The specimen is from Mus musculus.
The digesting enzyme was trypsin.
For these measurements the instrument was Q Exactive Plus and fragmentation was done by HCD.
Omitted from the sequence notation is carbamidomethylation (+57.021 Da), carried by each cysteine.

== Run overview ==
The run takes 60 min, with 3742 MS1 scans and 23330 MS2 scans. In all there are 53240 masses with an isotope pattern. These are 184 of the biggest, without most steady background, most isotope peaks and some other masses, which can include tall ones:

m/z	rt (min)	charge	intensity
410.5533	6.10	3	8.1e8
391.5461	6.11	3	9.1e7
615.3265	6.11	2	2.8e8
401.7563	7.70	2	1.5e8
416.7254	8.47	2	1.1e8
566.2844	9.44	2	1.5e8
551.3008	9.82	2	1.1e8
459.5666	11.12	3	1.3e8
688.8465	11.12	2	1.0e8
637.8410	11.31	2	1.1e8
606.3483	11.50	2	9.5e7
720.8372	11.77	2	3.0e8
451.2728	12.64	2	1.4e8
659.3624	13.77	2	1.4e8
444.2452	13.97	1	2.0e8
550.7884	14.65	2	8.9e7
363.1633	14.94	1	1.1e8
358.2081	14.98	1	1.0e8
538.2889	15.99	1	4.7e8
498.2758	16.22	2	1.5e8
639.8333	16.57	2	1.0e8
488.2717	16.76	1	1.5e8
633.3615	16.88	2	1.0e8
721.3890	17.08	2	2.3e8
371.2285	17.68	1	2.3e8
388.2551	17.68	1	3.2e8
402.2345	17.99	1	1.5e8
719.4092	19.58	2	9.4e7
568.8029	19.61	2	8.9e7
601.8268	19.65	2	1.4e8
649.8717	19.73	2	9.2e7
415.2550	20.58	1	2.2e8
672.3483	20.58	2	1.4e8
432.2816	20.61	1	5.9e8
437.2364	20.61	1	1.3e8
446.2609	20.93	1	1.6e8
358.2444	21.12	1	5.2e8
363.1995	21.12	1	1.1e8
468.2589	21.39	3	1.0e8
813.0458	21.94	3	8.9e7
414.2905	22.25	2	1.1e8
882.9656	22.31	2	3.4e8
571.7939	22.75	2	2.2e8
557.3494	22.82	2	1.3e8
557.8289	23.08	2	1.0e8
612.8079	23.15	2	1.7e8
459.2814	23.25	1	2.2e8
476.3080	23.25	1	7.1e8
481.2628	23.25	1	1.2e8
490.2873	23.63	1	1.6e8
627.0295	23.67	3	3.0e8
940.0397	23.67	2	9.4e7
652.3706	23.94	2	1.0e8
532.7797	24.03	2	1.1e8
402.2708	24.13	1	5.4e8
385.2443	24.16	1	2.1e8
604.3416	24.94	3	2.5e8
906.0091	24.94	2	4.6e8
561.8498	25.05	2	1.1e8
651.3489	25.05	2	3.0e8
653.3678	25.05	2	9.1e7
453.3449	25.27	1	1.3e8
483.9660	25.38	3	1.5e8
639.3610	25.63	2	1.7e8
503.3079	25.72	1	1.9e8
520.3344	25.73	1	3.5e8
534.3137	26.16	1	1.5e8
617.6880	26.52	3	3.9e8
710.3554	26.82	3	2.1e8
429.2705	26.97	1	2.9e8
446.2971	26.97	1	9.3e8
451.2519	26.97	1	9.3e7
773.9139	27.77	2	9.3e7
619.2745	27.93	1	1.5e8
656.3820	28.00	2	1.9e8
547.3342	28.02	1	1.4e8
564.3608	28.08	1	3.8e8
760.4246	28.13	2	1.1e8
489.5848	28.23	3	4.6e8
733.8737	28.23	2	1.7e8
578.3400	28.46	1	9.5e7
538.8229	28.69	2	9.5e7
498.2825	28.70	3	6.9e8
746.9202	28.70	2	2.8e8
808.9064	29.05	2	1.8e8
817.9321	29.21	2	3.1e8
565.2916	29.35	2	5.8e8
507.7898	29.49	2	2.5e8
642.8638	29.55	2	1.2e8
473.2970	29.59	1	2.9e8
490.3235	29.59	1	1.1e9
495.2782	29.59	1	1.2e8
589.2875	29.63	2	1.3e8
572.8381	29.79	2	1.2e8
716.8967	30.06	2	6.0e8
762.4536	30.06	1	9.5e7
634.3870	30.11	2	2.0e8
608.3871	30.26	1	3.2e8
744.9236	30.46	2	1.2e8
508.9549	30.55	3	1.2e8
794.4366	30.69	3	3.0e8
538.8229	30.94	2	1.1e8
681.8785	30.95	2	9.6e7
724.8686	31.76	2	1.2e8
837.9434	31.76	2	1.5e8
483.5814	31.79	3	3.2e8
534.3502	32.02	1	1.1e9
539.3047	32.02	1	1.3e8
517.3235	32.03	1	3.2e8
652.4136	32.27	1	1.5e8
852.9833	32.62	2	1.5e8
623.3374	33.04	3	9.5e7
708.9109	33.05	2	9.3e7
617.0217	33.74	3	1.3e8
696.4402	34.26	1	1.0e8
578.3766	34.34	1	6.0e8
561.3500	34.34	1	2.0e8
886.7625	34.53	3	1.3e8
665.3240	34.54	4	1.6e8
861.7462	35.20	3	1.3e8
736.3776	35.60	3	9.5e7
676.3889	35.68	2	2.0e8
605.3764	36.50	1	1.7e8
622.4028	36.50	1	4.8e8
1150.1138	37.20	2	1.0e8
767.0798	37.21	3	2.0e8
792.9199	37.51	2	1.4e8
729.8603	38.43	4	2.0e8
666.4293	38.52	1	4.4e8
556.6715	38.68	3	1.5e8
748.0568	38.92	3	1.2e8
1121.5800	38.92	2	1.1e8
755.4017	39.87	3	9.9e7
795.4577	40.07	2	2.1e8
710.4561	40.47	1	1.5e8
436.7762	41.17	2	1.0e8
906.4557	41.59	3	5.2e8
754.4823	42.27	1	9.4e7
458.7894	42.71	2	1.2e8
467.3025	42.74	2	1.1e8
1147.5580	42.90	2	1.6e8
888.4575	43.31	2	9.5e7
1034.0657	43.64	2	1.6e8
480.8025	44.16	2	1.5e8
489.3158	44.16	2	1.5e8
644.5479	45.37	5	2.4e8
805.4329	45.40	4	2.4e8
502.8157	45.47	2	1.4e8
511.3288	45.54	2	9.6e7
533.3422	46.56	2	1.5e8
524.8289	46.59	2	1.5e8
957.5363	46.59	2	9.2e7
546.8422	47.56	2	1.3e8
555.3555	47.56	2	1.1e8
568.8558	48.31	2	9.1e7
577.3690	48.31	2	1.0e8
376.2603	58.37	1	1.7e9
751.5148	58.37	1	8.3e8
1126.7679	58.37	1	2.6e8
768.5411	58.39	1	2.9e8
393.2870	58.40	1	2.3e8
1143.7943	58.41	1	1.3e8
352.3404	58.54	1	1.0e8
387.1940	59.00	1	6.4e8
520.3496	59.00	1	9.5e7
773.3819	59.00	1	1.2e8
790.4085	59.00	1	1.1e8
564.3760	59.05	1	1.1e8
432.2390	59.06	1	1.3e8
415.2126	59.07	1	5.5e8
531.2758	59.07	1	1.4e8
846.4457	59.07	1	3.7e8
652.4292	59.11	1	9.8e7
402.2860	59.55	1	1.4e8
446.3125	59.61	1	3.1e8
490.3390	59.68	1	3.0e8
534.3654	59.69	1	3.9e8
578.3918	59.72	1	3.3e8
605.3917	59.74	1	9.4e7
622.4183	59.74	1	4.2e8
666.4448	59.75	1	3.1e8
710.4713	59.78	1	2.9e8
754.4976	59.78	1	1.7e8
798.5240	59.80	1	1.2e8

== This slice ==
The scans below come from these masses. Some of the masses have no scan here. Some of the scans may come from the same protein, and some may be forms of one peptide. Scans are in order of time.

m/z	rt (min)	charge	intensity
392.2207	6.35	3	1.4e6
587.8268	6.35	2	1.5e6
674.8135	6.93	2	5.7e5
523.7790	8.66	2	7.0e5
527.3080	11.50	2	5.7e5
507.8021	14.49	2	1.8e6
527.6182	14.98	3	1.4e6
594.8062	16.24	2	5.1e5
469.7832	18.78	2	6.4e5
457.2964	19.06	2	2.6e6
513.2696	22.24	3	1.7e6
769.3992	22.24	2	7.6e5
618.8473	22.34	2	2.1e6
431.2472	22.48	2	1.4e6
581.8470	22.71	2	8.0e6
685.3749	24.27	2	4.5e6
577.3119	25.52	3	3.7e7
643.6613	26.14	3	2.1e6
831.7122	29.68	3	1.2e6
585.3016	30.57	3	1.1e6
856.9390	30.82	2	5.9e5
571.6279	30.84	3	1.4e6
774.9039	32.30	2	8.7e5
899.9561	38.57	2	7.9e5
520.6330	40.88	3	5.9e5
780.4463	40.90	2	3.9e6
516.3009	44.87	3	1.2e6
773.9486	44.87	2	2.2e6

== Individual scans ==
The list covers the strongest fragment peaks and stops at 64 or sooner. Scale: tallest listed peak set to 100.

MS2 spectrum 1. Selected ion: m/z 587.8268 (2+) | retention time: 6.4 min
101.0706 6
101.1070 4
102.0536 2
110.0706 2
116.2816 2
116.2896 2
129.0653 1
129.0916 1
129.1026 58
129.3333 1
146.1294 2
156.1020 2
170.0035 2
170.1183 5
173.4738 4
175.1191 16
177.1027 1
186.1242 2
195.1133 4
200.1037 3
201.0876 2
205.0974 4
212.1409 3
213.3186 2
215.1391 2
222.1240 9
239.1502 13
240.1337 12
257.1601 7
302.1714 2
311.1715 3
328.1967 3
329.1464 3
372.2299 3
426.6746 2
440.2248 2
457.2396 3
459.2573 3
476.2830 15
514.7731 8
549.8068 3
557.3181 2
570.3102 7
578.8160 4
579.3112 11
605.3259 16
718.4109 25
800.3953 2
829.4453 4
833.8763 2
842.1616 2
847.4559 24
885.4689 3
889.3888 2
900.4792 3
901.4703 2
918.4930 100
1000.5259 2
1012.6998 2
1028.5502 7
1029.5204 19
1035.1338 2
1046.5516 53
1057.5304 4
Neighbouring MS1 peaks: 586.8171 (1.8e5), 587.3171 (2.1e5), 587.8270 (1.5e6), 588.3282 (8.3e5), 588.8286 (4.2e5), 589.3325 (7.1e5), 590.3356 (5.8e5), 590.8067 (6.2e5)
Rank 1: KQAEIESK[hydroxyisobutyryl]R [0.90]
Protein: Paralemmin-1 (Palm, Q9Z0P4)
Matched peaks:
immonium Q	101.07
a1	101.11
immonium E	102.05
y1	175.12
int. QA	200.10
int. AE	201.09
b2-H2O	239.15
b2-NH3	240.13
b2	257.16
int. SK[hydroxyisobutyryl]	302.17
b3-NH3	311.17
b3	328.20
int. QAE	329.15
y2-NH3	372.23
b4	457.24
y3-NH3	459.26
y3	476.28
y8-H2O++	514.77
parent-H2O++	578.82
parent-NH3++	579.31
y4	605.33
y5	718.41
y6-H2O	829.45
y6	847.46
y7-H2O	900.48
y7-NH3	901.47
y7	918.49
b8	1000.53
y8-H2O	1028.55
y8-NH3	1029.52
y8	1046.55

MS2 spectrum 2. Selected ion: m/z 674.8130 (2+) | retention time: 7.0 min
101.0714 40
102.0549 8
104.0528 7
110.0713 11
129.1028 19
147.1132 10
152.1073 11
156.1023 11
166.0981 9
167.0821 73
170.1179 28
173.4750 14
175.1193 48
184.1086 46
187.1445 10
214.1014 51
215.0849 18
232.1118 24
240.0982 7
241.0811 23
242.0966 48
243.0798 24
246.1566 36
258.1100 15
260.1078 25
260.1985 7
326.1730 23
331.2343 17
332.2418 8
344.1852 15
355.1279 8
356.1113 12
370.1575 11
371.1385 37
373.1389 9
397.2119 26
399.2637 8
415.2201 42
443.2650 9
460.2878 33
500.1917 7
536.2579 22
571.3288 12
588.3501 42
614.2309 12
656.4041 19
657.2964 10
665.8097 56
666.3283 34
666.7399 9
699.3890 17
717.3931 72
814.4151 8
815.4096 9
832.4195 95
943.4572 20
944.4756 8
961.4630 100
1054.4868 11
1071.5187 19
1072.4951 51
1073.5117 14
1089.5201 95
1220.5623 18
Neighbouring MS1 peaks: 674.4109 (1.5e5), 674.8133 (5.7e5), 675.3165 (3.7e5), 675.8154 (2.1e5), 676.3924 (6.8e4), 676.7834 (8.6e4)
Rank 1: QMQEDEQK[hydroxyisobutyryl]AR [0.90]
Protein: Paralemmin-1 (Palm, Q9Z0P4)
Matched peaks:
a1	101.07
immonium E	102.05
immonium M	104.05
y1	175.12
a2	232.11
int. QE-H2O	240.10
b2-H2O	242.10
b2-NH3	243.08
y2	246.16
int. QE	258.11
b2	260.11
int. QED-H2O	355.13
b3-H2O	370.16
b3-NH3	371.14
int. QED	373.14
y3-NH3	443.27
y3	460.29
y8-H2O++	536.26
y4-NH3	571.33
y4	588.35
b5-H2O	614.23
parent-H2O++	665.81
y5-H2O	699.39
y5	717.39
y6-H2O	814.42
y6	832.42
y7-H2O	943.46
y7	961.46
y8-H2O	1071.52
y8-NH3	1072.50
y8	1089.52
y9	1220.56

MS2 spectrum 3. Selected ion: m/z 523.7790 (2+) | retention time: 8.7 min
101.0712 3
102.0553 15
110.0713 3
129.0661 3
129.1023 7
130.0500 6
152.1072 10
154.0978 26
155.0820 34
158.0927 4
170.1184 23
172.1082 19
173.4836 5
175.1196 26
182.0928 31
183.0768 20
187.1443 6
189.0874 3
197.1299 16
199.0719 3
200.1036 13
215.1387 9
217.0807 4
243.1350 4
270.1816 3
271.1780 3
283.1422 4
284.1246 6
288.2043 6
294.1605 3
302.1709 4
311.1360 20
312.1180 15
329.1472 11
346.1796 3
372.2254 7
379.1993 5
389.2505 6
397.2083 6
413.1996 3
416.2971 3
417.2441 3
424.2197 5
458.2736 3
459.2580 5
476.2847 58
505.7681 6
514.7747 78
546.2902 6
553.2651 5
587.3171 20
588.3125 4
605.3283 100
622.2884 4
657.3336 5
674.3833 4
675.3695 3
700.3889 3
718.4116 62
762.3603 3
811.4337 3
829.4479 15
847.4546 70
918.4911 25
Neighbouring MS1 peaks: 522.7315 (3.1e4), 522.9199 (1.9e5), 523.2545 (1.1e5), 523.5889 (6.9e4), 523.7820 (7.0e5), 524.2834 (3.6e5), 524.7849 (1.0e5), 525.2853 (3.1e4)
Against scan 1, this peptide measures about 128.10 Da lighter. Shared peaks include scan 1's y1, y3, y4, y5, y6 and y7. Shifted by that mass: scan 1's b3 to 200.10 (b2 here), b4 to 329.15 (b3 here).
Rank 1: QAEIESK[hydroxyisobutyryl]R [0.90]
Protein: Paralemmin-1 (Palm, Q9Z0P4)
Matched peaks:
a1	101.07
immonium E	102.06
y1-NH3	158.09
a2	172.11
y1	175.12
b2-H2O	182.09
b2-NH3	183.08
int. ES-CO	189.09
int. ES-H2O	199.07
b2	200.10
int. EI-CO	215.14
int. ES	217.08
int. EI	243.14
y4-H2O++	294.16
int. SK[hydroxyisobutyryl]	302.17
b3-H2O	311.14
b3-NH3	312.12
b3	329.15
y2-NH3	372.23
y2	389.25
b4-H2O	424.22
y3-H2O	458.27
y3-NH3	459.26
y3	476.28
parent-H2O++	514.77
b5-H2O	553.27
y4-H2O	587.32
y4	605.33
y5	718.41
y6-H2O	829.45
y6	847.45
y7	918.49

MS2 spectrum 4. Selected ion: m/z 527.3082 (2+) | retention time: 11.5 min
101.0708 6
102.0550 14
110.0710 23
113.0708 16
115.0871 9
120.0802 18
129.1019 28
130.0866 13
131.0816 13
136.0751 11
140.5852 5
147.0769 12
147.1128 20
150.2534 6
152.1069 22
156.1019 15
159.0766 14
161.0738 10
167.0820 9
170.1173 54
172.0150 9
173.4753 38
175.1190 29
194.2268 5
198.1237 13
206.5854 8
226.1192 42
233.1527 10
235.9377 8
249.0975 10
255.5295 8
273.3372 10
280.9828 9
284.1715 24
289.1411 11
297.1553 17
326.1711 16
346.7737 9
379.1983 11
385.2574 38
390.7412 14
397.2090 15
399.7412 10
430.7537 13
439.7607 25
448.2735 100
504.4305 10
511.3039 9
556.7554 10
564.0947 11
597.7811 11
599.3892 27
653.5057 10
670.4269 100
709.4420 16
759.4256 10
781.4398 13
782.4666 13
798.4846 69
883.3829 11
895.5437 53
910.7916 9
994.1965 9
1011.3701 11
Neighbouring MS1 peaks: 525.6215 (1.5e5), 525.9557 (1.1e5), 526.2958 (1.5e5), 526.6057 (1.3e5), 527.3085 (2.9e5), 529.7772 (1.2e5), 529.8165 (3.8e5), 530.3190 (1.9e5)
Rank 1: ASPQAK[hydroxyisobutyryl]PLR [0.90]
Protein: Protein bassoon (Bsn, O88737)
Matched peaks:
immonium Q	101.07
a2	131.08
b2	159.08
y1	175.12
int. PQ-CO	198.12
int. PQ	226.12
int. PQA	297.16
y3	385.26
y7-NH3++	439.76
y7++	448.27
y4	599.39
y5	670.43
y6	798.48
y7	895.54

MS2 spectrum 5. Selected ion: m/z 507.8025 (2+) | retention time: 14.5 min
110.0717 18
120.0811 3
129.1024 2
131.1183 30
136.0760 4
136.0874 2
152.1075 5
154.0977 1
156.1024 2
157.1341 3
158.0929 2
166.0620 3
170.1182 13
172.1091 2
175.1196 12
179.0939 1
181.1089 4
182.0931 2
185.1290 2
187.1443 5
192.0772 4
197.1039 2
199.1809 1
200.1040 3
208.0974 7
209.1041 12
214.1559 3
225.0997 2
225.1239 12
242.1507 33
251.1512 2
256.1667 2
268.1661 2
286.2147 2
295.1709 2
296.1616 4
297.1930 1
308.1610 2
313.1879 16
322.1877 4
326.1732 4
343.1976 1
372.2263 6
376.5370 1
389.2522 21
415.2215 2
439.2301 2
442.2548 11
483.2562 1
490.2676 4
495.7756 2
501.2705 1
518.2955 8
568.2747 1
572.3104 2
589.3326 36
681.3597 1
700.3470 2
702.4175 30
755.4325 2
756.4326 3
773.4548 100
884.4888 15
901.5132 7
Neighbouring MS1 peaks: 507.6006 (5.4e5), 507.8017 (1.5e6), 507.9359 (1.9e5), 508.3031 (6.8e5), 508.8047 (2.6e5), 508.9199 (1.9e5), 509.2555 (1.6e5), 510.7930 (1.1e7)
Rank 1: LQAIAEK[hydroxyisobutyryl]R [0.90]
Protein: Paralemmin-1 (Palm, Q9Z0P4) (or a close relative)
Matched peaks:
int. AI-CO	157.13
y1-NH3	158.09
int. QA-CO	172.11
y1	175.12
int. AI	185.13
int. QA	200.10
a2	214.16
b2-NH3	225.12
b2	242.15
int. AIA	256.17
y4++	295.17
b3-NH3	296.16
b3	313.19
y5-NH3++	343.20
y2-NH3	372.23
y2	389.25
int. AEK[hydroxyisobutyryl]	415.22
y7-H2O++	442.25
y3-NH3	501.27
y3	518.30
y4-NH3	572.31
y4	589.33
y5	702.42
y6-NH3	756.43
y6	773.45
y7-NH3	884.49
y7	901.51

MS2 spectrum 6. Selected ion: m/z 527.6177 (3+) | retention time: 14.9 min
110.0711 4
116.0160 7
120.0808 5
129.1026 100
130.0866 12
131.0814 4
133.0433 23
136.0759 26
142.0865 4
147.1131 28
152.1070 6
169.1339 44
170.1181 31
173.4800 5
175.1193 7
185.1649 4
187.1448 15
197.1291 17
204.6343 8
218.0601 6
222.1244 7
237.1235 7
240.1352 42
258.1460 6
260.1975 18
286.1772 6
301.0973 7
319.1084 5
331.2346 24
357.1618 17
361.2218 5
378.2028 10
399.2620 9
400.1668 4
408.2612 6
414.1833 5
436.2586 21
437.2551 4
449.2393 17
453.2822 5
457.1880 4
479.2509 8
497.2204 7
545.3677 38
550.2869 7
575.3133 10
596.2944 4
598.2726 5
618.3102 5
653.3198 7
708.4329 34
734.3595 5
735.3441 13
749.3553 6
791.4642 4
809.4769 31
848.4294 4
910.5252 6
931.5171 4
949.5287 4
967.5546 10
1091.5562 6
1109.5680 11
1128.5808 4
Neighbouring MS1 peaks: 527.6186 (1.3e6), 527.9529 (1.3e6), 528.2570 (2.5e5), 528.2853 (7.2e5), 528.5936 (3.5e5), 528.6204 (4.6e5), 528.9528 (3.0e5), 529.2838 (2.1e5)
Rank 1: EKPVCGTTYK[hydroxyisobutyryl]ALK [0.90]
Protein: Caprin-1 (Caprin1, Q60865)
Matched peaks:
y1-H2O	129.10
y1-NH3	130.09
immonium C(cam)	133.04
immonium Y	136.08
y1	147.11
int. PV-CO	169.13
int. PV	197.13
int. CG	218.06
b2-H2O	240.14
b2	258.15
y2	260.20
int. K[hydroxyisobutyryl]A	286.18
int. CGT-H2O	301.10
int. CGT	319.11
y3	331.23
int. PVC	357.16
int. YK[hydroxyisobutyryl]	378.20
int. K[hydroxyisobutyryl]AL	399.26
int. PVCG	414.18
b4-H2O	436.26
int. YK[hydroxyisobutyryl]A	449.24
int. TYK[hydroxyisobutyryl]	479.25
y4	545.37
int. TYK[hydroxyisobutyryl]A	550.29
y5	708.43
y6-H2O	791.46
y6	809.48
y7	910.53
y8-H2O	949.53
y8	967.55
y9-H2O	1109.57

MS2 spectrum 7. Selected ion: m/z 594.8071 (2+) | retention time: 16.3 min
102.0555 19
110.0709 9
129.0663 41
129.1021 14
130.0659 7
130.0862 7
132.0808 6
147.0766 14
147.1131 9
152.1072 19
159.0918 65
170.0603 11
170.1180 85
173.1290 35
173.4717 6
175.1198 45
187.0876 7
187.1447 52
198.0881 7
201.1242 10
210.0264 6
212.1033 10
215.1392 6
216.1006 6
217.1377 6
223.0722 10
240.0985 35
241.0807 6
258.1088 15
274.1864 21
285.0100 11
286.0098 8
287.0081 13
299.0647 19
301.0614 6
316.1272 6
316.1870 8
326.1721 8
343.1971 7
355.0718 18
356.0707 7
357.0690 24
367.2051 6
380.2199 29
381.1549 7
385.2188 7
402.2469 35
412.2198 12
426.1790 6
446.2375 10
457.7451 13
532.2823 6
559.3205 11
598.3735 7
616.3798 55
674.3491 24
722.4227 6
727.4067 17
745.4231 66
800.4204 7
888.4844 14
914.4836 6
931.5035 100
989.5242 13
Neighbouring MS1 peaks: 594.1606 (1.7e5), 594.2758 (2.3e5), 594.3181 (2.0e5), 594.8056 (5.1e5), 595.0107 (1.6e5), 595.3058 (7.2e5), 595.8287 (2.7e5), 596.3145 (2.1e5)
Rank 1: EQWEK[hydroxyisobutyryl]QVR [0.90]
Protein: Catenin alpha-1 (Ctnna1, P26231)
Matched peaks:
a1	102.06
immonium W	159.09
y1	175.12
b2-H2O	240.10
b2-NH3	241.08
b2	258.11
y2	274.19
int. K[hydroxyisobutyryl]Q	343.20
y3-NH3	385.22
y3	402.25
b3-H2O	426.18
y6-NH3++	457.75
y4-H2O	598.37
y4	616.38
y5-H2O	727.41
y5	745.42
y6-NH3	914.48
y6	931.50

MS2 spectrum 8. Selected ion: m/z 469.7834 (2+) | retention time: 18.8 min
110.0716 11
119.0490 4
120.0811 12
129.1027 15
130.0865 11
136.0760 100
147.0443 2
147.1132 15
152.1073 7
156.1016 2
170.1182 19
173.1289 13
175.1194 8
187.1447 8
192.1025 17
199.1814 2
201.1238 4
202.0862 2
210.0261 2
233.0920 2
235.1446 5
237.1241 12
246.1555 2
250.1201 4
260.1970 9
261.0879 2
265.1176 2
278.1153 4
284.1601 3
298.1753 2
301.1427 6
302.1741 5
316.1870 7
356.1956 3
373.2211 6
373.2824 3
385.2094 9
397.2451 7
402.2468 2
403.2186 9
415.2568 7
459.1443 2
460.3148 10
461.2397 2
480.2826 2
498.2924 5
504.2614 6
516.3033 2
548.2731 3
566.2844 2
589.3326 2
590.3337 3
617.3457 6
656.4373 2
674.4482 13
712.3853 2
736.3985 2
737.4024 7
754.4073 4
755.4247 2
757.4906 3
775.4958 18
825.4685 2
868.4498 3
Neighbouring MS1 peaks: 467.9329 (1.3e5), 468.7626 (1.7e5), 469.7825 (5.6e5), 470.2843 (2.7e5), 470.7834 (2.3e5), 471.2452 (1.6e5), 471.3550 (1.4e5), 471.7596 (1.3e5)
Rank 1: YTK[hydroxyisobutyryl]SILK [0.90]
Protein: Peptidyl-prolyl cis-trans isomerase FKBP3 (Fkbp3, Q62446)
Matched peaks:
y1-H2O	129.10
y1-NH3	130.09
immonium Y	136.08
y1	147.11
int. SI-CO	173.13
int. SI	201.12
a2	237.12
y2	260.20
b2	265.12
int. K[hydroxyisobutyryl]S-H2O	284.16
int. TK[hydroxyisobutyryl]-H2O	298.18
int. K[hydroxyisobutyryl]S	302.17
int. TK[hydroxyisobutyryl]	316.19
y3	373.28
int. TK[hydroxyisobutyryl]S-H2O	385.21
int. K[hydroxyisobutyryl]SI-H2O	397.25
int. TK[hydroxyisobutyryl]S	403.22
int. K[hydroxyisobutyryl]SI	415.26
y4	460.31
b3-H2O	461.24
int. TK[hydroxyisobutyryl]SI	516.30
b4-H2O	548.27
b4	566.28
y5-H2O	656.44
y5	674.45
y6-H2O	757.49
y6	775.50

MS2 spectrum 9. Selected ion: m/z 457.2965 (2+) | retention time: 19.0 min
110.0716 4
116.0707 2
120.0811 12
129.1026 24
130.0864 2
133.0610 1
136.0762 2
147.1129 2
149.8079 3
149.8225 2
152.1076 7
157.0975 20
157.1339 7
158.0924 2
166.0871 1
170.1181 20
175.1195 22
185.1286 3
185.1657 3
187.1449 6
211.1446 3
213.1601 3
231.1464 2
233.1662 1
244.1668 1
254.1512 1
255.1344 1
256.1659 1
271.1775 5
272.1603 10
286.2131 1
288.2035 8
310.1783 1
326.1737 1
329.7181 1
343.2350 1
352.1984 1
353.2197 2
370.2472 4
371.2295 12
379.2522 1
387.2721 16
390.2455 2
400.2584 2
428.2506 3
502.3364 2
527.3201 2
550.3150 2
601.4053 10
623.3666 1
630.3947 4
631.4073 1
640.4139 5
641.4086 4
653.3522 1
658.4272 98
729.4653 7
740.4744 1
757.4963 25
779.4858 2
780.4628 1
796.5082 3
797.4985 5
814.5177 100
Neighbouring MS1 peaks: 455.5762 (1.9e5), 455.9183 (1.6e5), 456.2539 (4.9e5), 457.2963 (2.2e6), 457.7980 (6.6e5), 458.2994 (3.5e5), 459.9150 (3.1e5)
Rank 1: VGVGK[hydroxyisobutyryl]VIR [0.90]
Protein: Peptidyl-prolyl cis-trans isomerase FKBP3 (Fkbp3, Q62446)
Matched peaks:
a2	129.10
b2	157.10
y1-NH3	158.09
y1	175.12
int. VI-CO	185.17
int. VI	213.16
int. GK[hydroxyisobutyryl]-CO	244.17
b3	256.17
y2-NH3	271.18
int. GK[hydroxyisobutyryl]	272.16
y2	288.20
y5++	329.72
y3-NH3	370.25
int. VGK[hydroxyisobutyryl]	371.23
y6++	379.25
y3	387.27
int. GVGK[hydroxyisobutyryl]	428.25
b5	527.32
y4	601.41
y5	658.43
y6-NH3	740.47
y6	757.50
y7-NH3	797.50
y7	814.52

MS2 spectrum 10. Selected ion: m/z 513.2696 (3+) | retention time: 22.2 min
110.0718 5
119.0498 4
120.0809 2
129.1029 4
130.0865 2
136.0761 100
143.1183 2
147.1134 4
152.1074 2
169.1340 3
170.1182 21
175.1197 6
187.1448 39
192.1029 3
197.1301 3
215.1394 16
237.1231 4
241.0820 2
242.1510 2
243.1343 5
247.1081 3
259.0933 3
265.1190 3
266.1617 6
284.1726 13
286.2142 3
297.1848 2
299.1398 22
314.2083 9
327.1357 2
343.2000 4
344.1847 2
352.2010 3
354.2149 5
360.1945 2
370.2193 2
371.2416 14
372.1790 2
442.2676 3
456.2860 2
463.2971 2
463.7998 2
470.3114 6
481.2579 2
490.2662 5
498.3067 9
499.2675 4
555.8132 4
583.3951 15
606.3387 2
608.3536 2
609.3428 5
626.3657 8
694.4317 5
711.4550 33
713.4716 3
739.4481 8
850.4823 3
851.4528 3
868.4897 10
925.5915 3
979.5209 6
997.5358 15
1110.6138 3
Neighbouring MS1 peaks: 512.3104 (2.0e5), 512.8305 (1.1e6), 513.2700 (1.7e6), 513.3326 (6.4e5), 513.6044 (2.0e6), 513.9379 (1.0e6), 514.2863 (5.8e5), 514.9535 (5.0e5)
Rank 1: YYTLEEIQK[hydroxyisobutyryl]HK [0.90]
Protein: Cytochrome b5 (Cyb5a, P56395)
Matched peaks:
immonium H	110.07
y1-H2O	129.10
y1-NH3	130.09
immonium Y	136.08
y1	147.11
int. TL-CO	187.14
int. TL-H2O	197.13
int. TL	215.14
int. YT-CO	237.12
int. EE-H2O	241.08
int. IQ	242.15
int. LE	243.13
int. YT-H2O	247.11
int. EE	259.09
int. YT	265.12
y2-H2O	266.16
y2	284.17
a2	299.14
b2	327.14
int. QK[hydroxyisobutyryl]	343.20
int. TLE	344.18
int. K[hydroxyisobutyryl]H	352.20
int. LEE	372.18
int. IQK[hydroxyisobutyryl]	456.29
y7-H2O++	490.27
y3	498.31
y7++	499.27
y8++	555.81
y9++	606.34
y4-H2O	608.35
y4-NH3	609.34
y4	626.37
y5	739.45
y6-H2O	850.48
y6-NH3	851.45
y6	868.49
y7-H2O	979.52
y7	997.54
y8	1110.61

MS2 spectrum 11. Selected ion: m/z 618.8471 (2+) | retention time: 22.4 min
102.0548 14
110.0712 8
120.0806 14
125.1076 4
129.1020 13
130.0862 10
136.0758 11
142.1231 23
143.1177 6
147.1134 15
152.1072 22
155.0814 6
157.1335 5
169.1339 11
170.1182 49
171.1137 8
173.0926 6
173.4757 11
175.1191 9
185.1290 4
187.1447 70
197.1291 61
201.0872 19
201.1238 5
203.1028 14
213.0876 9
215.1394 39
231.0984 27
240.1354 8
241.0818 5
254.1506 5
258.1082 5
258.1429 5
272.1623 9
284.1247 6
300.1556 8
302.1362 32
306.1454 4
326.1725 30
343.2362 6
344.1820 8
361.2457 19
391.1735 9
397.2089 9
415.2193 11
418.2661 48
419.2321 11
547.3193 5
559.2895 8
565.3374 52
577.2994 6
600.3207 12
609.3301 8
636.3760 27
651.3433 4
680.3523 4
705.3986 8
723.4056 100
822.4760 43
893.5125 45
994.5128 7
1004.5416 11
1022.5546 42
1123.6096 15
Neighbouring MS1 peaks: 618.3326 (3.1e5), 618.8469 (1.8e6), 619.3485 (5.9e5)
Rank 1: LTEAVSAFGK[hydroxyisobutyryl]K [0.90]
Protein: Protein bassoon (Bsn, O88737)
Matched peaks:
immonium E	102.05
immonium F	120.08
y1-H2O	129.10
y1-NH3	130.09
int. AV-CO	143.12
y1	147.11
int. AV	171.11
int. EA-CO	173.09
a2	187.14
b2-H2O	197.13
int. EA	201.09
int. TE-CO	203.10
int. TE-H2O	213.09
b2	215.14
int. TE	231.10
int. GK[hydroxyisobutyryl]	272.16
int. TEA-H2O	284.12
int. EAV	300.16
int. TEA	302.14
int. SAF	306.15
b3-H2O	326.17
y2-H2O	343.24
b3	344.18
y2	361.25
b4-H2O	397.21
b4	415.22
y3	418.27
int. FGK[hydroxyisobutyryl]	419.23
y4	565.34
y5	636.38
y6-H2O	705.40
y6	723.41
y7	822.48
y8	893.51
y9-H2O	1004.54
y9	1022.55
y10	1123.61

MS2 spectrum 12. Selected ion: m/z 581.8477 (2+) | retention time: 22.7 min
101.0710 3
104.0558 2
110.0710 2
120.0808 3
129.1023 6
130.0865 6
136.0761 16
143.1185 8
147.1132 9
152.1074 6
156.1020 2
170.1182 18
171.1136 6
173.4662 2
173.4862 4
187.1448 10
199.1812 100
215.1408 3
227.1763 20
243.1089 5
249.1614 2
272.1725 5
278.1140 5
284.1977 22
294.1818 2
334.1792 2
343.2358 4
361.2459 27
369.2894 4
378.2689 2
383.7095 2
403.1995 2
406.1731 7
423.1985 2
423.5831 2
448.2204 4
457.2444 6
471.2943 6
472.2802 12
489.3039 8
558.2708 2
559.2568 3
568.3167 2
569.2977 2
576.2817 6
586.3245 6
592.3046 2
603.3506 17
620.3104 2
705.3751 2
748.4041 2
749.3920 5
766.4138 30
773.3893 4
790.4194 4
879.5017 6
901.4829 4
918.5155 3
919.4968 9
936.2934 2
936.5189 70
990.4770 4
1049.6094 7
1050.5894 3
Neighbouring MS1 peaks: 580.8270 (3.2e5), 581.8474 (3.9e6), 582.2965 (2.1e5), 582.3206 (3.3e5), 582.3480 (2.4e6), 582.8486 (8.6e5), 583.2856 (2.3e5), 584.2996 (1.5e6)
Rank 1: LIGLYNQK[hydroxyisobutyryl]K [0.90]
Protein: Synaptic vesicle membrane protein VAT-1 homolog-like (Vat1l, Q80TB8)
Matched peaks:
immonium Q	101.07
y1-H2O	129.10
y1-NH3	130.09
immonium Y	136.08
int. IG-CO	143.12
y1	147.11
int. IG	171.11
a2	199.18
b2	227.18
int. NQ	243.11
int. YN	278.11
b3	284.20
int. GLY	334.18
y2-H2O	343.24
y2	361.25
y5++	383.71
int. YNQ	406.17
int. GLYN	448.22
int. NQK[hydroxyisobutyryl]	457.24
y3-H2O	471.29
y3-NH3	472.28
y3	489.30
y4-NH3	586.32
y4	603.35
int. YNQK[hydroxyisobutyryl]	620.31
y5-NH3	749.39
y5	766.41
y6	879.50
y7-NH3	919.50
y7	936.52
y8	1049.61

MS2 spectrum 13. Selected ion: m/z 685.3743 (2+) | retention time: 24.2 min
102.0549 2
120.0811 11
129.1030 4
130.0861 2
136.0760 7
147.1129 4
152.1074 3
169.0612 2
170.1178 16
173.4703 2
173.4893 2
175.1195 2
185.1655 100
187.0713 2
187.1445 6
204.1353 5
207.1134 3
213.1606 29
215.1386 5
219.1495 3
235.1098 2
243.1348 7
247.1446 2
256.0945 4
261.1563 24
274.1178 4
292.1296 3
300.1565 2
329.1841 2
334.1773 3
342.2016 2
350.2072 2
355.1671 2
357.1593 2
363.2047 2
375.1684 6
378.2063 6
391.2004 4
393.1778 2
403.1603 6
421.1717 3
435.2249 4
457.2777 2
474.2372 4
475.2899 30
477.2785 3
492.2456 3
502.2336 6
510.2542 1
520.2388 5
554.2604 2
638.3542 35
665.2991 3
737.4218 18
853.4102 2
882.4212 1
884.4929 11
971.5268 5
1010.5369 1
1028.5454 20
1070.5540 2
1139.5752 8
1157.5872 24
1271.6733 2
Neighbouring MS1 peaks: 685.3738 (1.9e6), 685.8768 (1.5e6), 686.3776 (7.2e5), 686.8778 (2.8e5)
Rank 1: VIEGSFVYK[hydroxyisobutyryl]GGK [0.90]
Protein: Rab GDP dissociation inhibitor beta (Gdi2, Q61598)
Matched peaks:
immonium E	102.05
immonium F	120.08
y1-H2O	129.10
y1-NH3	130.09
immonium Y	136.08
y1	147.11
int. EG-H2O	169.06
a2	185.17
int. EG	187.07
y2	204.14
int. SF-CO	207.11
b2	213.16
int. IE-CO	215.14
int. FV-CO	219.15
int. SF	235.11
int. IE	243.13
int. FV	247.14
y3	261.16
int. GSF-H2O	274.12
int. GSF	292.13
int. IEG	300.16
int. K[hydroxyisobutyryl]GG	329.18
int. SFV	334.18
b3	342.20
int. YK[hydroxyisobutyryl]-CO	350.21
int. YK[hydroxyisobutyryl]	378.21
int. GSFV	391.20
int. EGSF	421.17
int. YK[hydroxyisobutyryl]G	435.22
y4-H2O	457.28
y4	475.29
int. YK[hydroxyisobutyryl]GG	492.25
y5	638.35
y6	737.42
y7	884.49
y8	971.53
y9-H2O	1010.54
y9	1028.55
y10-H2O	1139.58
y10	1157.59

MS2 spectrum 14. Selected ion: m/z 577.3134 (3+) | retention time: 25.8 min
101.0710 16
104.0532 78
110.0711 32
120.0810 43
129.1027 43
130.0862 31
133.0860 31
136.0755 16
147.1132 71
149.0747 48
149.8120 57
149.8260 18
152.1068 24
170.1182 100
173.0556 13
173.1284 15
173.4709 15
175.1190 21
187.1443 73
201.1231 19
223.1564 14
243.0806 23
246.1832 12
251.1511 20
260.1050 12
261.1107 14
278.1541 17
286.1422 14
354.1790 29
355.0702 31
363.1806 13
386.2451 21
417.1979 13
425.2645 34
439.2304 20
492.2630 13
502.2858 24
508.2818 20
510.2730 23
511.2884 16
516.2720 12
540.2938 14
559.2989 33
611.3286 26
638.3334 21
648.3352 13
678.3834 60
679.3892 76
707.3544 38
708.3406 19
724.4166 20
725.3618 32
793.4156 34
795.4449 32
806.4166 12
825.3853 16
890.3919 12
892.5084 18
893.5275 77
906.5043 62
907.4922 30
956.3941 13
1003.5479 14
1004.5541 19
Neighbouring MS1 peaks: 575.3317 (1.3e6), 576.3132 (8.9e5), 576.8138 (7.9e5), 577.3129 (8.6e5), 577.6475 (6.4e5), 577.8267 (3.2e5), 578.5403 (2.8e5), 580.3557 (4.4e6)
Rank 1: HLTSAQSVLDSK[hydroxyisobutyryl]VMK [0.90]
Protein: 3-beta-hydroxysteroid-Delta(8),Delta(7)-isomerase (Ebp, P70245)
Matched peaks:
immonium Q	101.07
immonium M	104.05
immonium H	110.07
y1-H2O	129.10
y1-NH3	130.09
y1	147.11
a2	223.16
b2	251.15
y2	278.15
b7-H2O++	354.18
b7++	363.18
int. DSK[hydroxyisobutyryl]	417.20
b4	439.23
b5-H2O	492.26
b5	510.27
int. DSK[hydroxyisobutyryl]V	516.27
b6	638.33
y5	678.38
b7-H2O	707.35
b7-NH3	708.34
b7	725.36
y6	793.42
b8-H2O	806.42
y7	906.50

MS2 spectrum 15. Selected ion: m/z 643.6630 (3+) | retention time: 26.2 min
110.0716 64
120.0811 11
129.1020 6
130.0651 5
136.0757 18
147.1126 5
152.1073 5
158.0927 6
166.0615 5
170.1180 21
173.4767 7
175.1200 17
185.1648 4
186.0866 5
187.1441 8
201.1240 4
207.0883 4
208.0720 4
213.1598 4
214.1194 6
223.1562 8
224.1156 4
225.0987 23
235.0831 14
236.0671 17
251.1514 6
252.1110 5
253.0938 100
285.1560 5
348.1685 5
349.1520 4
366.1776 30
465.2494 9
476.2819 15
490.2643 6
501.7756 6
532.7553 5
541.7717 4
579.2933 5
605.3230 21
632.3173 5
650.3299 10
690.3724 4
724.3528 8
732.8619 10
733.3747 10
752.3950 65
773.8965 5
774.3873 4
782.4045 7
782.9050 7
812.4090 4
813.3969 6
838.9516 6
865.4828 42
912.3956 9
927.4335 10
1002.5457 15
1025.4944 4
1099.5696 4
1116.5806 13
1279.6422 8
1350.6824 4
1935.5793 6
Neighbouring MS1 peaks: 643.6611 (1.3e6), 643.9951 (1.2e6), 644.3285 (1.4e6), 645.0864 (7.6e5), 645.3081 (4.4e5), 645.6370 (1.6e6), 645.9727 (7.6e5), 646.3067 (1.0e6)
Rank 1: DHLVNAYNHLFESK[hydroxyisobutyryl]R [0.90]
Protein: Peptidyl-prolyl cis-trans isomerase FKBP3 (Fkbp3, Q62446)
Matched peaks:
immonium H	110.07
immonium F	120.08
immonium Y	136.08
y1-NH3	158.09
y1	175.12
int. LV-CO	185.16
int. NA	186.09
int. LV	213.16
int. VN	214.12
int. HL-CO	223.16
int. NH-CO	224.12
a2	225.10
b2-H2O	235.08
int. HL	251.15
int. NH	252.11
b2	253.09
int. VNA	285.16
b3-H2O	348.17
int. NAY	349.15
b3	366.18
b4	465.25
y3	476.28
y7++	501.78
b9++	532.76
b5	579.29
y4	605.32
b6-H2O	632.32
b6	650.33
y11-NH3++	724.35
y11++	732.86
y5	752.40
y12-NH3++	773.90
y12++	782.40
y12++ isotope	782.91
b7	813.40
y13++	838.95
y6	865.48
b8	927.43
y7	1002.55
y8-NH3	1099.57
y8	1116.58
y9	1279.64
y10	1350.68

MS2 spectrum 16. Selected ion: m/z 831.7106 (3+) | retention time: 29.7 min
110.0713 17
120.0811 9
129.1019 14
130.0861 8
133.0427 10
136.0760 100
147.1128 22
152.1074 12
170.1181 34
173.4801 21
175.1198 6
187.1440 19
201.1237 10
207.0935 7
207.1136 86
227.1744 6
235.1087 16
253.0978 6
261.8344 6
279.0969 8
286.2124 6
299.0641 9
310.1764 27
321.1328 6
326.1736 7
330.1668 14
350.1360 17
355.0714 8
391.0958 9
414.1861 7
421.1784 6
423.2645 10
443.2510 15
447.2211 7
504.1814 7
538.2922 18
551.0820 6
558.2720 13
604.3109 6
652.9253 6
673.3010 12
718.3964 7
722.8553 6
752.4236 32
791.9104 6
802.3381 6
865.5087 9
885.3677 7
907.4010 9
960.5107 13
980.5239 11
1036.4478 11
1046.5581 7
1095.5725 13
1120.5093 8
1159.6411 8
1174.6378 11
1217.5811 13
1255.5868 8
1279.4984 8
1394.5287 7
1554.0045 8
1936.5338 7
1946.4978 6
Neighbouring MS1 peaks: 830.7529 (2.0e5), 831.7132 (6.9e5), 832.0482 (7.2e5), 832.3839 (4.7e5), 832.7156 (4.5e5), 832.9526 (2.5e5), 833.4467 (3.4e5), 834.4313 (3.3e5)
Rank 1: AYDATTHFETTCDDIK[hydroxyisobutyryl]DIYK [0.90]
Protein: Rab GDP dissociation inhibitor beta (Gdi2, Q61598)
Matched peaks:
immonium H	110.07
immonium F	120.08
y1-H2O	129.10
y1-NH3	130.09
immonium C(cam)	133.04
immonium Y	136.08
y1	147.11
a2	207.11
b2	235.11
int. YD	279.10
y2	310.18
int. K[hydroxyisobutyryl]D	330.17
b3	350.14
int. CDD	391.10
b4	421.18
y3	423.26
int. DIK[hydroxyisobutyryl]	443.25
int. CDDI	504.18
y4	538.29
y5	752.42
y6	865.51
b8	907.40
y7	980.52
b9	1036.45
y8	1095.57
y9	1255.59

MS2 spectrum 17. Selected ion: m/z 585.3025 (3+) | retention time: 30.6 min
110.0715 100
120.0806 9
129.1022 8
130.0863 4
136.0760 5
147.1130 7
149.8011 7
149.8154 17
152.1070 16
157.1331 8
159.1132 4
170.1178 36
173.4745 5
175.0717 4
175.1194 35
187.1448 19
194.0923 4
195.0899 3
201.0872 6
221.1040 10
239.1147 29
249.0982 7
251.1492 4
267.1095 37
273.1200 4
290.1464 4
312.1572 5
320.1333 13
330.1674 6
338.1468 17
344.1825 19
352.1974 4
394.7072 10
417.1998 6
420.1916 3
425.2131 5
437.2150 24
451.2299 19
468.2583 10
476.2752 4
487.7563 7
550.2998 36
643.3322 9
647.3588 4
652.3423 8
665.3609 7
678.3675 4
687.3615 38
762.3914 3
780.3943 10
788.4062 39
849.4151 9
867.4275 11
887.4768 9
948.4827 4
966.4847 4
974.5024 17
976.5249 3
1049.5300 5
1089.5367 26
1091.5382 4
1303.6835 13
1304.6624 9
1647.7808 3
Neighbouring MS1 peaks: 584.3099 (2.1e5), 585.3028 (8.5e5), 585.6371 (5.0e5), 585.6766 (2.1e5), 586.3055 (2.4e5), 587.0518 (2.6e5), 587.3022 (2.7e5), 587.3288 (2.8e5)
Rank 1: HEAIK[hydroxyisobutyryl]DSVTHLFDR [0.90]
Protein: Synaptic vesicle membrane protein VAT-1 homolog-like (Vat1l, Q80TB8)
Matched peaks:
immonium H	110.07
immonium F	120.08
y1	175.12
int. EA	201.09
a2	239.11
b2-H2O	249.10
int. HL	251.15
b2	267.11
y2-NH3	273.12
y2	290.15
b3-H2O	320.13
int. K[hydroxyisobutyryl]D	330.17
b3	338.15
y5++	344.18
int. THL	352.20
y6++	394.71
int. K[hydroxyisobutyryl]DS	417.20
y3-NH3	420.19
b7-H2O++	425.21
y3	437.22
b4	451.23
y8++	487.76
y4	550.30
y10-H2O++	643.33
b5-H2O	647.36
y10++	652.34
b5	665.36
y5	687.36
b6	780.39
y6	788.41
b7-H2O	849.42
b7	867.43
y7	887.48
b8-H2O	948.48
b8	966.48
y8	974.50
b9-H2O	1049.53
y9	1089.54
y10	1303.68

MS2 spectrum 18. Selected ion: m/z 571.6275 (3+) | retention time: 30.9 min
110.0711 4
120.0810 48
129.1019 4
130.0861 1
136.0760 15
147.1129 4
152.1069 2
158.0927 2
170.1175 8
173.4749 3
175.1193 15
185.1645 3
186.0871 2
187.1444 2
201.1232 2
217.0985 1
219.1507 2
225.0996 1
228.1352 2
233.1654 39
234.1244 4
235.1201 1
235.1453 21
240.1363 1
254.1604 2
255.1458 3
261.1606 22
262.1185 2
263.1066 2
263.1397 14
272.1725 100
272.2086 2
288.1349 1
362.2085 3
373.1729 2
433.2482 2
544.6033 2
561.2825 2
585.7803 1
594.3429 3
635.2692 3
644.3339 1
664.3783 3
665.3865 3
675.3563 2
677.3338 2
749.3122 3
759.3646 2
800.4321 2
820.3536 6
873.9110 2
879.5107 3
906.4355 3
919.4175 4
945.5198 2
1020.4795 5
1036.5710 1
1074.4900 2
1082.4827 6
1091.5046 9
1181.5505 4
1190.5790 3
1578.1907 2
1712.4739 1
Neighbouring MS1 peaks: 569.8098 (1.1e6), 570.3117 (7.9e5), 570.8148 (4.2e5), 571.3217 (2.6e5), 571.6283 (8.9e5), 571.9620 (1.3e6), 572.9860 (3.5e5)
Rank 1: FLVYVANFDEKDPR [0.99]
Protein: Rab GDP dissociation inhibitor beta (Gdi2, Q61598)
Matched peaks:
immonium F	120.08
immonium Y	136.08
y1-NH3	158.09
y1	175.12
int. AN	186.09
a2	233.17
int. NF-CO	234.12
int. VY-CO	235.15
y2-H2O	254.16
y2-NH3	255.15
b2	261.16
int. NF	262.12
int. VY	263.14
y2	272.17
int. VYV	362.21
int. DEK	373.17
int. VYVA	433.25
y5	644.33
y11++	677.33
y6	759.36
y7	906.44
y8	1020.48
y9-NH3	1074.49
y9	1091.50
b10-NH3	1181.55
y10	1190.58

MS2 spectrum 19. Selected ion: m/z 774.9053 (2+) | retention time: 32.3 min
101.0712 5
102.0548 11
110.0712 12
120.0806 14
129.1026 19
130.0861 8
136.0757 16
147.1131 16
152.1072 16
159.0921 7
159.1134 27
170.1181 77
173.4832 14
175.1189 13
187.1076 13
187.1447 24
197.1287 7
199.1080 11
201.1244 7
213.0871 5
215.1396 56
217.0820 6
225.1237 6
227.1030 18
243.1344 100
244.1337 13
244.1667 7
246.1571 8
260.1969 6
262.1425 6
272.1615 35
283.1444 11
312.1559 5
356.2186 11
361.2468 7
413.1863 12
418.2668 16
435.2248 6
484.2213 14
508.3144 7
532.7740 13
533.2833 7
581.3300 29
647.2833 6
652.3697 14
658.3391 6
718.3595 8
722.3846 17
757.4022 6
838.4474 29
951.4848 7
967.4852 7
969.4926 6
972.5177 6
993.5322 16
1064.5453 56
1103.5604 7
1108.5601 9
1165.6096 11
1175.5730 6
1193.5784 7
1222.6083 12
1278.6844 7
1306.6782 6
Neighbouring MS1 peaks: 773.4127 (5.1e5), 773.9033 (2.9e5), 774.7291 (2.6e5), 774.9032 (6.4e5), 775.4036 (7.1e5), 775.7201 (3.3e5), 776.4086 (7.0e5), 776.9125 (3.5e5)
Rank 1: LEIEPEWAYGK[hydroxyisobutyryl]K [0.90]
Protein: Peptidyl-prolyl cis-trans isomerase FKBP3 (Fkbp3, Q62446)
Matched peaks:
immonium E	102.05
y1-H2O	129.10
y1-NH3	130.09
immonium Y	136.08
y1	147.11
immonium W	159.09
int. EP-CO	199.11
a2	215.14
b2-H2O	225.12
int. EP	227.10
b2	243.13
int. GK[hydroxyisobutyryl]-CO	244.17
int. GK[hydroxyisobutyryl]	272.16
b3	356.22
y2	361.25
y3	418.27
int. YGK[hydroxyisobutyryl]	435.22
int. PEWA	484.22
y8++	532.77
y4	581.33
int. PEWAY	647.28
y5	652.37
y11++	718.36
y6	838.45
y7	967.49
y8	1064.55
y9-H2O	1175.57
y9	1193.58
y10	1306.68

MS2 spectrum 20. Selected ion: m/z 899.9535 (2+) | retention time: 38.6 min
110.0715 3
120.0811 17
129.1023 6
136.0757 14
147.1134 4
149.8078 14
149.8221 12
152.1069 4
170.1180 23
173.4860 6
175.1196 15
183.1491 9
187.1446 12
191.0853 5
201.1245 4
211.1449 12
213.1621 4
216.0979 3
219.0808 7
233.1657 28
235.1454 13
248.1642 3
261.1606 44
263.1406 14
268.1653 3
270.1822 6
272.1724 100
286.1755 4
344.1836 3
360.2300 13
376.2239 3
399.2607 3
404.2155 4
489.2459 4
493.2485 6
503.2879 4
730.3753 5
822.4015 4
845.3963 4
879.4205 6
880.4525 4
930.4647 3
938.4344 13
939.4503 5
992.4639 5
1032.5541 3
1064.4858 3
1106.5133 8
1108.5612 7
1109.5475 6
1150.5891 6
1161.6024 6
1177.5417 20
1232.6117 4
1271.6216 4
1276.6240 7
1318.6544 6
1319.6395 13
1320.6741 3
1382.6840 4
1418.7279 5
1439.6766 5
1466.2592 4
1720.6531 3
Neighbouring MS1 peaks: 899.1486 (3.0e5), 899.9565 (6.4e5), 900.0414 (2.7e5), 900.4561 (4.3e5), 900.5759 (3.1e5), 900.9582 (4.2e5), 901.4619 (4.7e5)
Compared with scan 18, this peptide measures about 86.03 Da heavier. Shared peaks include scan 18's b2, y1 and y2. Moved by the same mass: scan 18's y5 to 730.38, y6 to 845.40, y7 to 992.46, y8 to 1106.51, y9 to 1177.54.
Rank 1: FLVYVANFDEK[hydroxyisobutyryl]DPR [0.90]
Protein: Rab GDP dissociation inhibitor beta (Gdi2, Q61598)
Matched peaks:
immonium F	120.08
immonium Y	136.08
y1	175.12
int. LV	213.16
a2	233.17
int. VY-CO	235.15
b2	261.16
int. VY	263.14
y2	272.17
int. EK[hydroxyisobutyryl]	344.18
b3	360.23
int. LVY	376.22
y5	730.38
y6	845.40
y7	992.46
y8	1106.51
y9	1177.54
y10	1276.62
y11	1439.68

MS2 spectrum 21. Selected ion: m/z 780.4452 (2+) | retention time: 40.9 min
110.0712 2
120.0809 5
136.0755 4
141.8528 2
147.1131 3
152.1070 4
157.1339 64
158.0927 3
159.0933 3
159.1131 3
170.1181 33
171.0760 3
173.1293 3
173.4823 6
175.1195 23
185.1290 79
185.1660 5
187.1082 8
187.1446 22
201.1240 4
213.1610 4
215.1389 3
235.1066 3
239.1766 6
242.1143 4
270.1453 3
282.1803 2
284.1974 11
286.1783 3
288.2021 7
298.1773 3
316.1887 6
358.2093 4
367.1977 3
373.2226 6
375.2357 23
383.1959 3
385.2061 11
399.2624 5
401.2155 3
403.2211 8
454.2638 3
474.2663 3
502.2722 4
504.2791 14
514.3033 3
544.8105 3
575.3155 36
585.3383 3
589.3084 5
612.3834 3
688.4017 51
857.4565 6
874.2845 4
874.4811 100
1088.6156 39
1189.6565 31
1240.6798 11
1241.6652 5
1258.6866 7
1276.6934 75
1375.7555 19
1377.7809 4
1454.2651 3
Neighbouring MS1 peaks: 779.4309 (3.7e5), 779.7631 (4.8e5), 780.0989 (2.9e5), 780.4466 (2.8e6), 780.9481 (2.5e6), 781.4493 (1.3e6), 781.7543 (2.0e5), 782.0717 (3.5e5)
Rank 1: ALVSTK[hydroxyisobutyryl]WLAESIR [0.90]
Protein: Thiosulfate sulfurtransferase (Tst, P52196)
Matched peaks:
a2	157.13
y1-NH3	158.09
immonium W	159.09
int. VS-CO	159.11
int. SI-CO	173.13
y1	175.12
b2	185.13
int. LV-CO	185.17
int. VS	187.11
int. SI	201.12
int. LV	213.16
b3	284.20
y2	288.20
int. TK[hydroxyisobutyryl]-H2O	298.18
int. TK[hydroxyisobutyryl]	316.19
y3-NH3	358.21
y3	375.24
int. STK[hydroxyisobutyryl]-H2O	385.21
int. STK[hydroxyisobutyryl]	403.22
b5-H2O	454.26
y4	504.28
int. K[hydroxyisobutyryl]WL	514.30
y8++	544.81
y5	575.32
int. K[hydroxyisobutyryl]WLA	585.34
y6	688.40
y7-NH3	857.46
y7	874.48
y8	1088.62
y9	1189.66
y10-H2O	1258.69
y10	1276.69
y11	1375.76

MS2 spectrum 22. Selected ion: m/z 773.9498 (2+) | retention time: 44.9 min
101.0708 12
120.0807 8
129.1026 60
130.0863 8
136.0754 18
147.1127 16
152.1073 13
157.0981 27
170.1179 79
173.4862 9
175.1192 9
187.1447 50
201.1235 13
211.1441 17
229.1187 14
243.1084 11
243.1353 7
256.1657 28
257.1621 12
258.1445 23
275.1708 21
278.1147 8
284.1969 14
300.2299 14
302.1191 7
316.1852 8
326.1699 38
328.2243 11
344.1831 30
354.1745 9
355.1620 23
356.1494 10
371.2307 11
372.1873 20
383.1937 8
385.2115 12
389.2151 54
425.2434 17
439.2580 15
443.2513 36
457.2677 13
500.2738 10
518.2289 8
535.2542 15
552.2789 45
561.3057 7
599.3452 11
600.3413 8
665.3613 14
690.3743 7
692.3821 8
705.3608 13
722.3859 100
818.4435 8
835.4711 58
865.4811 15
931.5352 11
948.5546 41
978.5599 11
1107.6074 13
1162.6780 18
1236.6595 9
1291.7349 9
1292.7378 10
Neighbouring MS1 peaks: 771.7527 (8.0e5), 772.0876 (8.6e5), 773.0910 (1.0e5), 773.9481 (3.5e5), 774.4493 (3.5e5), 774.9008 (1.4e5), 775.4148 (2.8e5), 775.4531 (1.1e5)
Rank 1: GVVEK[hydroxyisobutyryl]LIGLYNQK [0.90]
Protein: Synaptic vesicle membrane protein VAT-1 homolog-like (Vat1l, Q80TB8)
Matched peaks:
immonium Q	101.07
a2	129.10
y1-NH3	130.09
immonium Y	136.08
y1	147.11
b2	157.10
int. VE-CO	201.12
int. VE	229.12
int. NQ	243.11
b3	256.17
y2-H2O	257.16
y2-NH3	258.14
y2	275.17
int. YN	278.11
int. LIG	284.20
int. K[hydroxyisobutyryl]L-CO	300.23
int. EK[hydroxyisobutyryl]-CO	316.19
int. EK[hydroxyisobutyryl]-H2O	326.17
int. K[hydroxyisobutyryl]L	328.22
int. EK[hydroxyisobutyryl]	344.18
y3-NH3	372.19
b4	385.21
y3	389.22
int. VEK[hydroxyisobutyryl]-H2O	425.24
int. EK[hydroxyisobutyryl]L-H2O	439.26
int. VEK[hydroxyisobutyryl]	443.25
int. EK[hydroxyisobutyryl]L	457.27
y4-NH3	535.25
y4	552.28
b5	599.35
y5	665.36
b12-NH3++	692.38
y6-NH3	705.36
y6	722.39
y7-NH3	818.44
y7	835.47
y8-NH3	931.54
y8	948.55
y9	1162.68
y10	1291.73
y10 isotope	1292.74

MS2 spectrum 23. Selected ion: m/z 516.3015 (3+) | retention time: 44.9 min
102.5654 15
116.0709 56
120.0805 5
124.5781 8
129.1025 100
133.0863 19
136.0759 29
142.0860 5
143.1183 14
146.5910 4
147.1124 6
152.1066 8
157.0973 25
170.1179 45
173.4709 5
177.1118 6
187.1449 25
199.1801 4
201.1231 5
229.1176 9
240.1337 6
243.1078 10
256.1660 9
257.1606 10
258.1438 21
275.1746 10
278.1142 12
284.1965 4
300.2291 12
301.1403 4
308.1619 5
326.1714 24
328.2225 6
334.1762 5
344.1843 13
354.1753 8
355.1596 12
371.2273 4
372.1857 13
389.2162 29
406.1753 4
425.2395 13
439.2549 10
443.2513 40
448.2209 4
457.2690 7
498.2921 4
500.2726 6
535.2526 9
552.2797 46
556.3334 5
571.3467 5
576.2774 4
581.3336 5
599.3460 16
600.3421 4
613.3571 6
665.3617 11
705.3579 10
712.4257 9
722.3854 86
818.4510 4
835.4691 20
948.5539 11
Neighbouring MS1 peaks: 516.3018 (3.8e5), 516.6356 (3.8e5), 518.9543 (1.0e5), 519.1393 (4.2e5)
The same neutral mass as scan 22, in a different charge state and at about the same time. Shared peaks include that scan's y1, y2, y3, y4, y5, y6, y7 and y8.
Rank 1: GVVEK[hydroxyisobutyryl]LIGLYNQK [0.90]
Protein: Synaptic vesicle membrane protein VAT-1 homolog-like (Vat1l, Q80TB8)
Matched peaks:
a2	129.10
immonium Y	136.08
y1	147.11
b2	157.10
int. VE-CO	201.12
int. VE	229.12
int. NQ	243.11
b3	256.17
y2-H2O	257.16
y2-NH3	258.14
y2	275.17
int. YN	278.11
int. LIG	284.20
int. K[hydroxyisobutyryl]L-CO	300.23
int. EK[hydroxyisobutyryl]-H2O	326.17
int. K[hydroxyisobutyryl]L	328.22
int. GLY	334.18
int. EK[hydroxyisobutyryl]	344.18
y3-NH3	372.19
y3	389.22
int. YNQ	406.18
int. VEK[hydroxyisobutyryl]-H2O	425.24
int. EK[hydroxyisobutyryl]L-H2O	439.25
int. VEK[hydroxyisobutyryl]	443.25
int. GLYN	448.22
int. EK[hydroxyisobutyryl]L	457.27
y4-NH3	535.25
y4	552.28
int. VEK[hydroxyisobutyryl]L	556.33
a5	571.35
b5-H2O	581.33
b5	599.35
y5	665.36
y6-NH3	705.36
b6	712.43
y6	722.39
y7-NH3	818.45
y7	835.47
y8	948.55

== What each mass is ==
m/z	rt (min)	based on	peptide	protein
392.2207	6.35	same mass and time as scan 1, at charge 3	KQAEIESK[hydroxyisobutyryl]R	Palm
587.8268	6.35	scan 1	KQAEIESK[hydroxyisobutyryl]R	Palm
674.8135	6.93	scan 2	QMQEDEQK[hydroxyisobutyryl]AR	Palm
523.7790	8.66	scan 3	QAEIESK[hydroxyisobutyryl]R	Palm
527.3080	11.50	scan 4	ASPQAK[hydroxyisobutyryl]PLR	Bsn
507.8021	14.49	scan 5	LQAIAEK[hydroxyisobutyryl]R	Palm (or a close relative)
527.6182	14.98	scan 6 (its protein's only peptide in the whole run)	EKPVCGTTYK[hydroxyisobutyryl]ALK	Caprin1 (rests on one peptide)
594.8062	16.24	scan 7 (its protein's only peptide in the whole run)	EQWEK[hydroxyisobutyryl]QVR	Ctnna1 (rests on one peptide)
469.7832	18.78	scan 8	YTK[hydroxyisobutyryl]SILK	Fkbp3
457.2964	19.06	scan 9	VGVGK[hydroxyisobutyryl]VIR	Fkbp3
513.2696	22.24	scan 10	YYTLEEIQK[hydroxyisobutyryl]HK	Cyb5a
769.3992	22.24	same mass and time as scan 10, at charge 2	YYTLEEIQK[hydroxyisobutyryl]HK	Cyb5a
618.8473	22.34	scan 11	LTEAVSAFGK[hydroxyisobutyryl]K	Bsn
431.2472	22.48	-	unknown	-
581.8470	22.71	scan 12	LIGLYNQK[hydroxyisobutyryl]K	Vat1l
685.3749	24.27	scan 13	VIEGSFVYK[hydroxyisobutyryl]GGK	Gdi2
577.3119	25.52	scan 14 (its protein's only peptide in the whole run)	HLTSAQSVLDSK[hydroxyisobutyryl]VMK	Ebp (rests on one peptide)
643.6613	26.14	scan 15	DHLVNAYNHLFESK[hydroxyisobutyryl]R	Fkbp3
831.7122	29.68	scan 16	AYDATTHFETTCDDIK[hydroxyisobutyryl]DIYK	Gdi2
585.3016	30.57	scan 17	HEAIK[hydroxyisobutyryl]DSVTHLFDR	Vat1l
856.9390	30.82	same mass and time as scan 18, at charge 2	FLVYVANFDEKDPR	Gdi2
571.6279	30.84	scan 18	FLVYVANFDEKDPR	Gdi2
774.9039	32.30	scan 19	LEIEPEWAYGK[hydroxyisobutyryl]K	Fkbp3
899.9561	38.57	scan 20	FLVYVANFDEK[hydroxyisobutyryl]DPR	Gdi2
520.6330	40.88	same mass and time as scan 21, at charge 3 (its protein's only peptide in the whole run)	ALVSTK[hydroxyisobutyryl]WLAESIR	Tst (rests on one peptide)
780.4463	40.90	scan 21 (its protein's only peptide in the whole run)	ALVSTK[hydroxyisobutyryl]WLAESIR	Tst (rests on one peptide)
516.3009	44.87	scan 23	GVVEK[hydroxyisobutyryl]LIGLYNQK	Vat1l
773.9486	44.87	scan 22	GVVEK[hydroxyisobutyryl]LIGLYNQK	Vat1l

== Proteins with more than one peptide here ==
- Scans 1, 2, 3 and 5: 4 peptides of Paralemmin-1 (Palm, Q9Z0P4). These scans cover residues 15-22, 24-32 and 73-82 of its 383 residues. 1 of the peptides could also come from a close relative.
- Scans 4 and 11: 2 peptides of Protein bassoon (Bsn, O88737). These scans cover residues 599-607 and 3927-3937 of its 3942 residues.
- Scans 8, 9, 15 and 19: 4 peptides of Peptidyl-prolyl cis-trans isomerase FKBP3 (Fkbp3, Q62446). These scans cover residues 57-71, 111-117, 166-173 and 190-201 of its 224 residues.
- Scans 12, 17, 22 and 23: 3 peptides of Synaptic vesicle membrane protein VAT-1 homolog-like (Vat1l, Q80TB8). These scans cover residues 216-229 and 331-344 of its 417 residues.
- Scans 13, 16, 18 and 20: 3 peptides of Rab GDP dissociation inhibitor beta (Gdi2, Q61598). These scans cover residues 104-115, 143-156 and 403-422 of its 445 residues.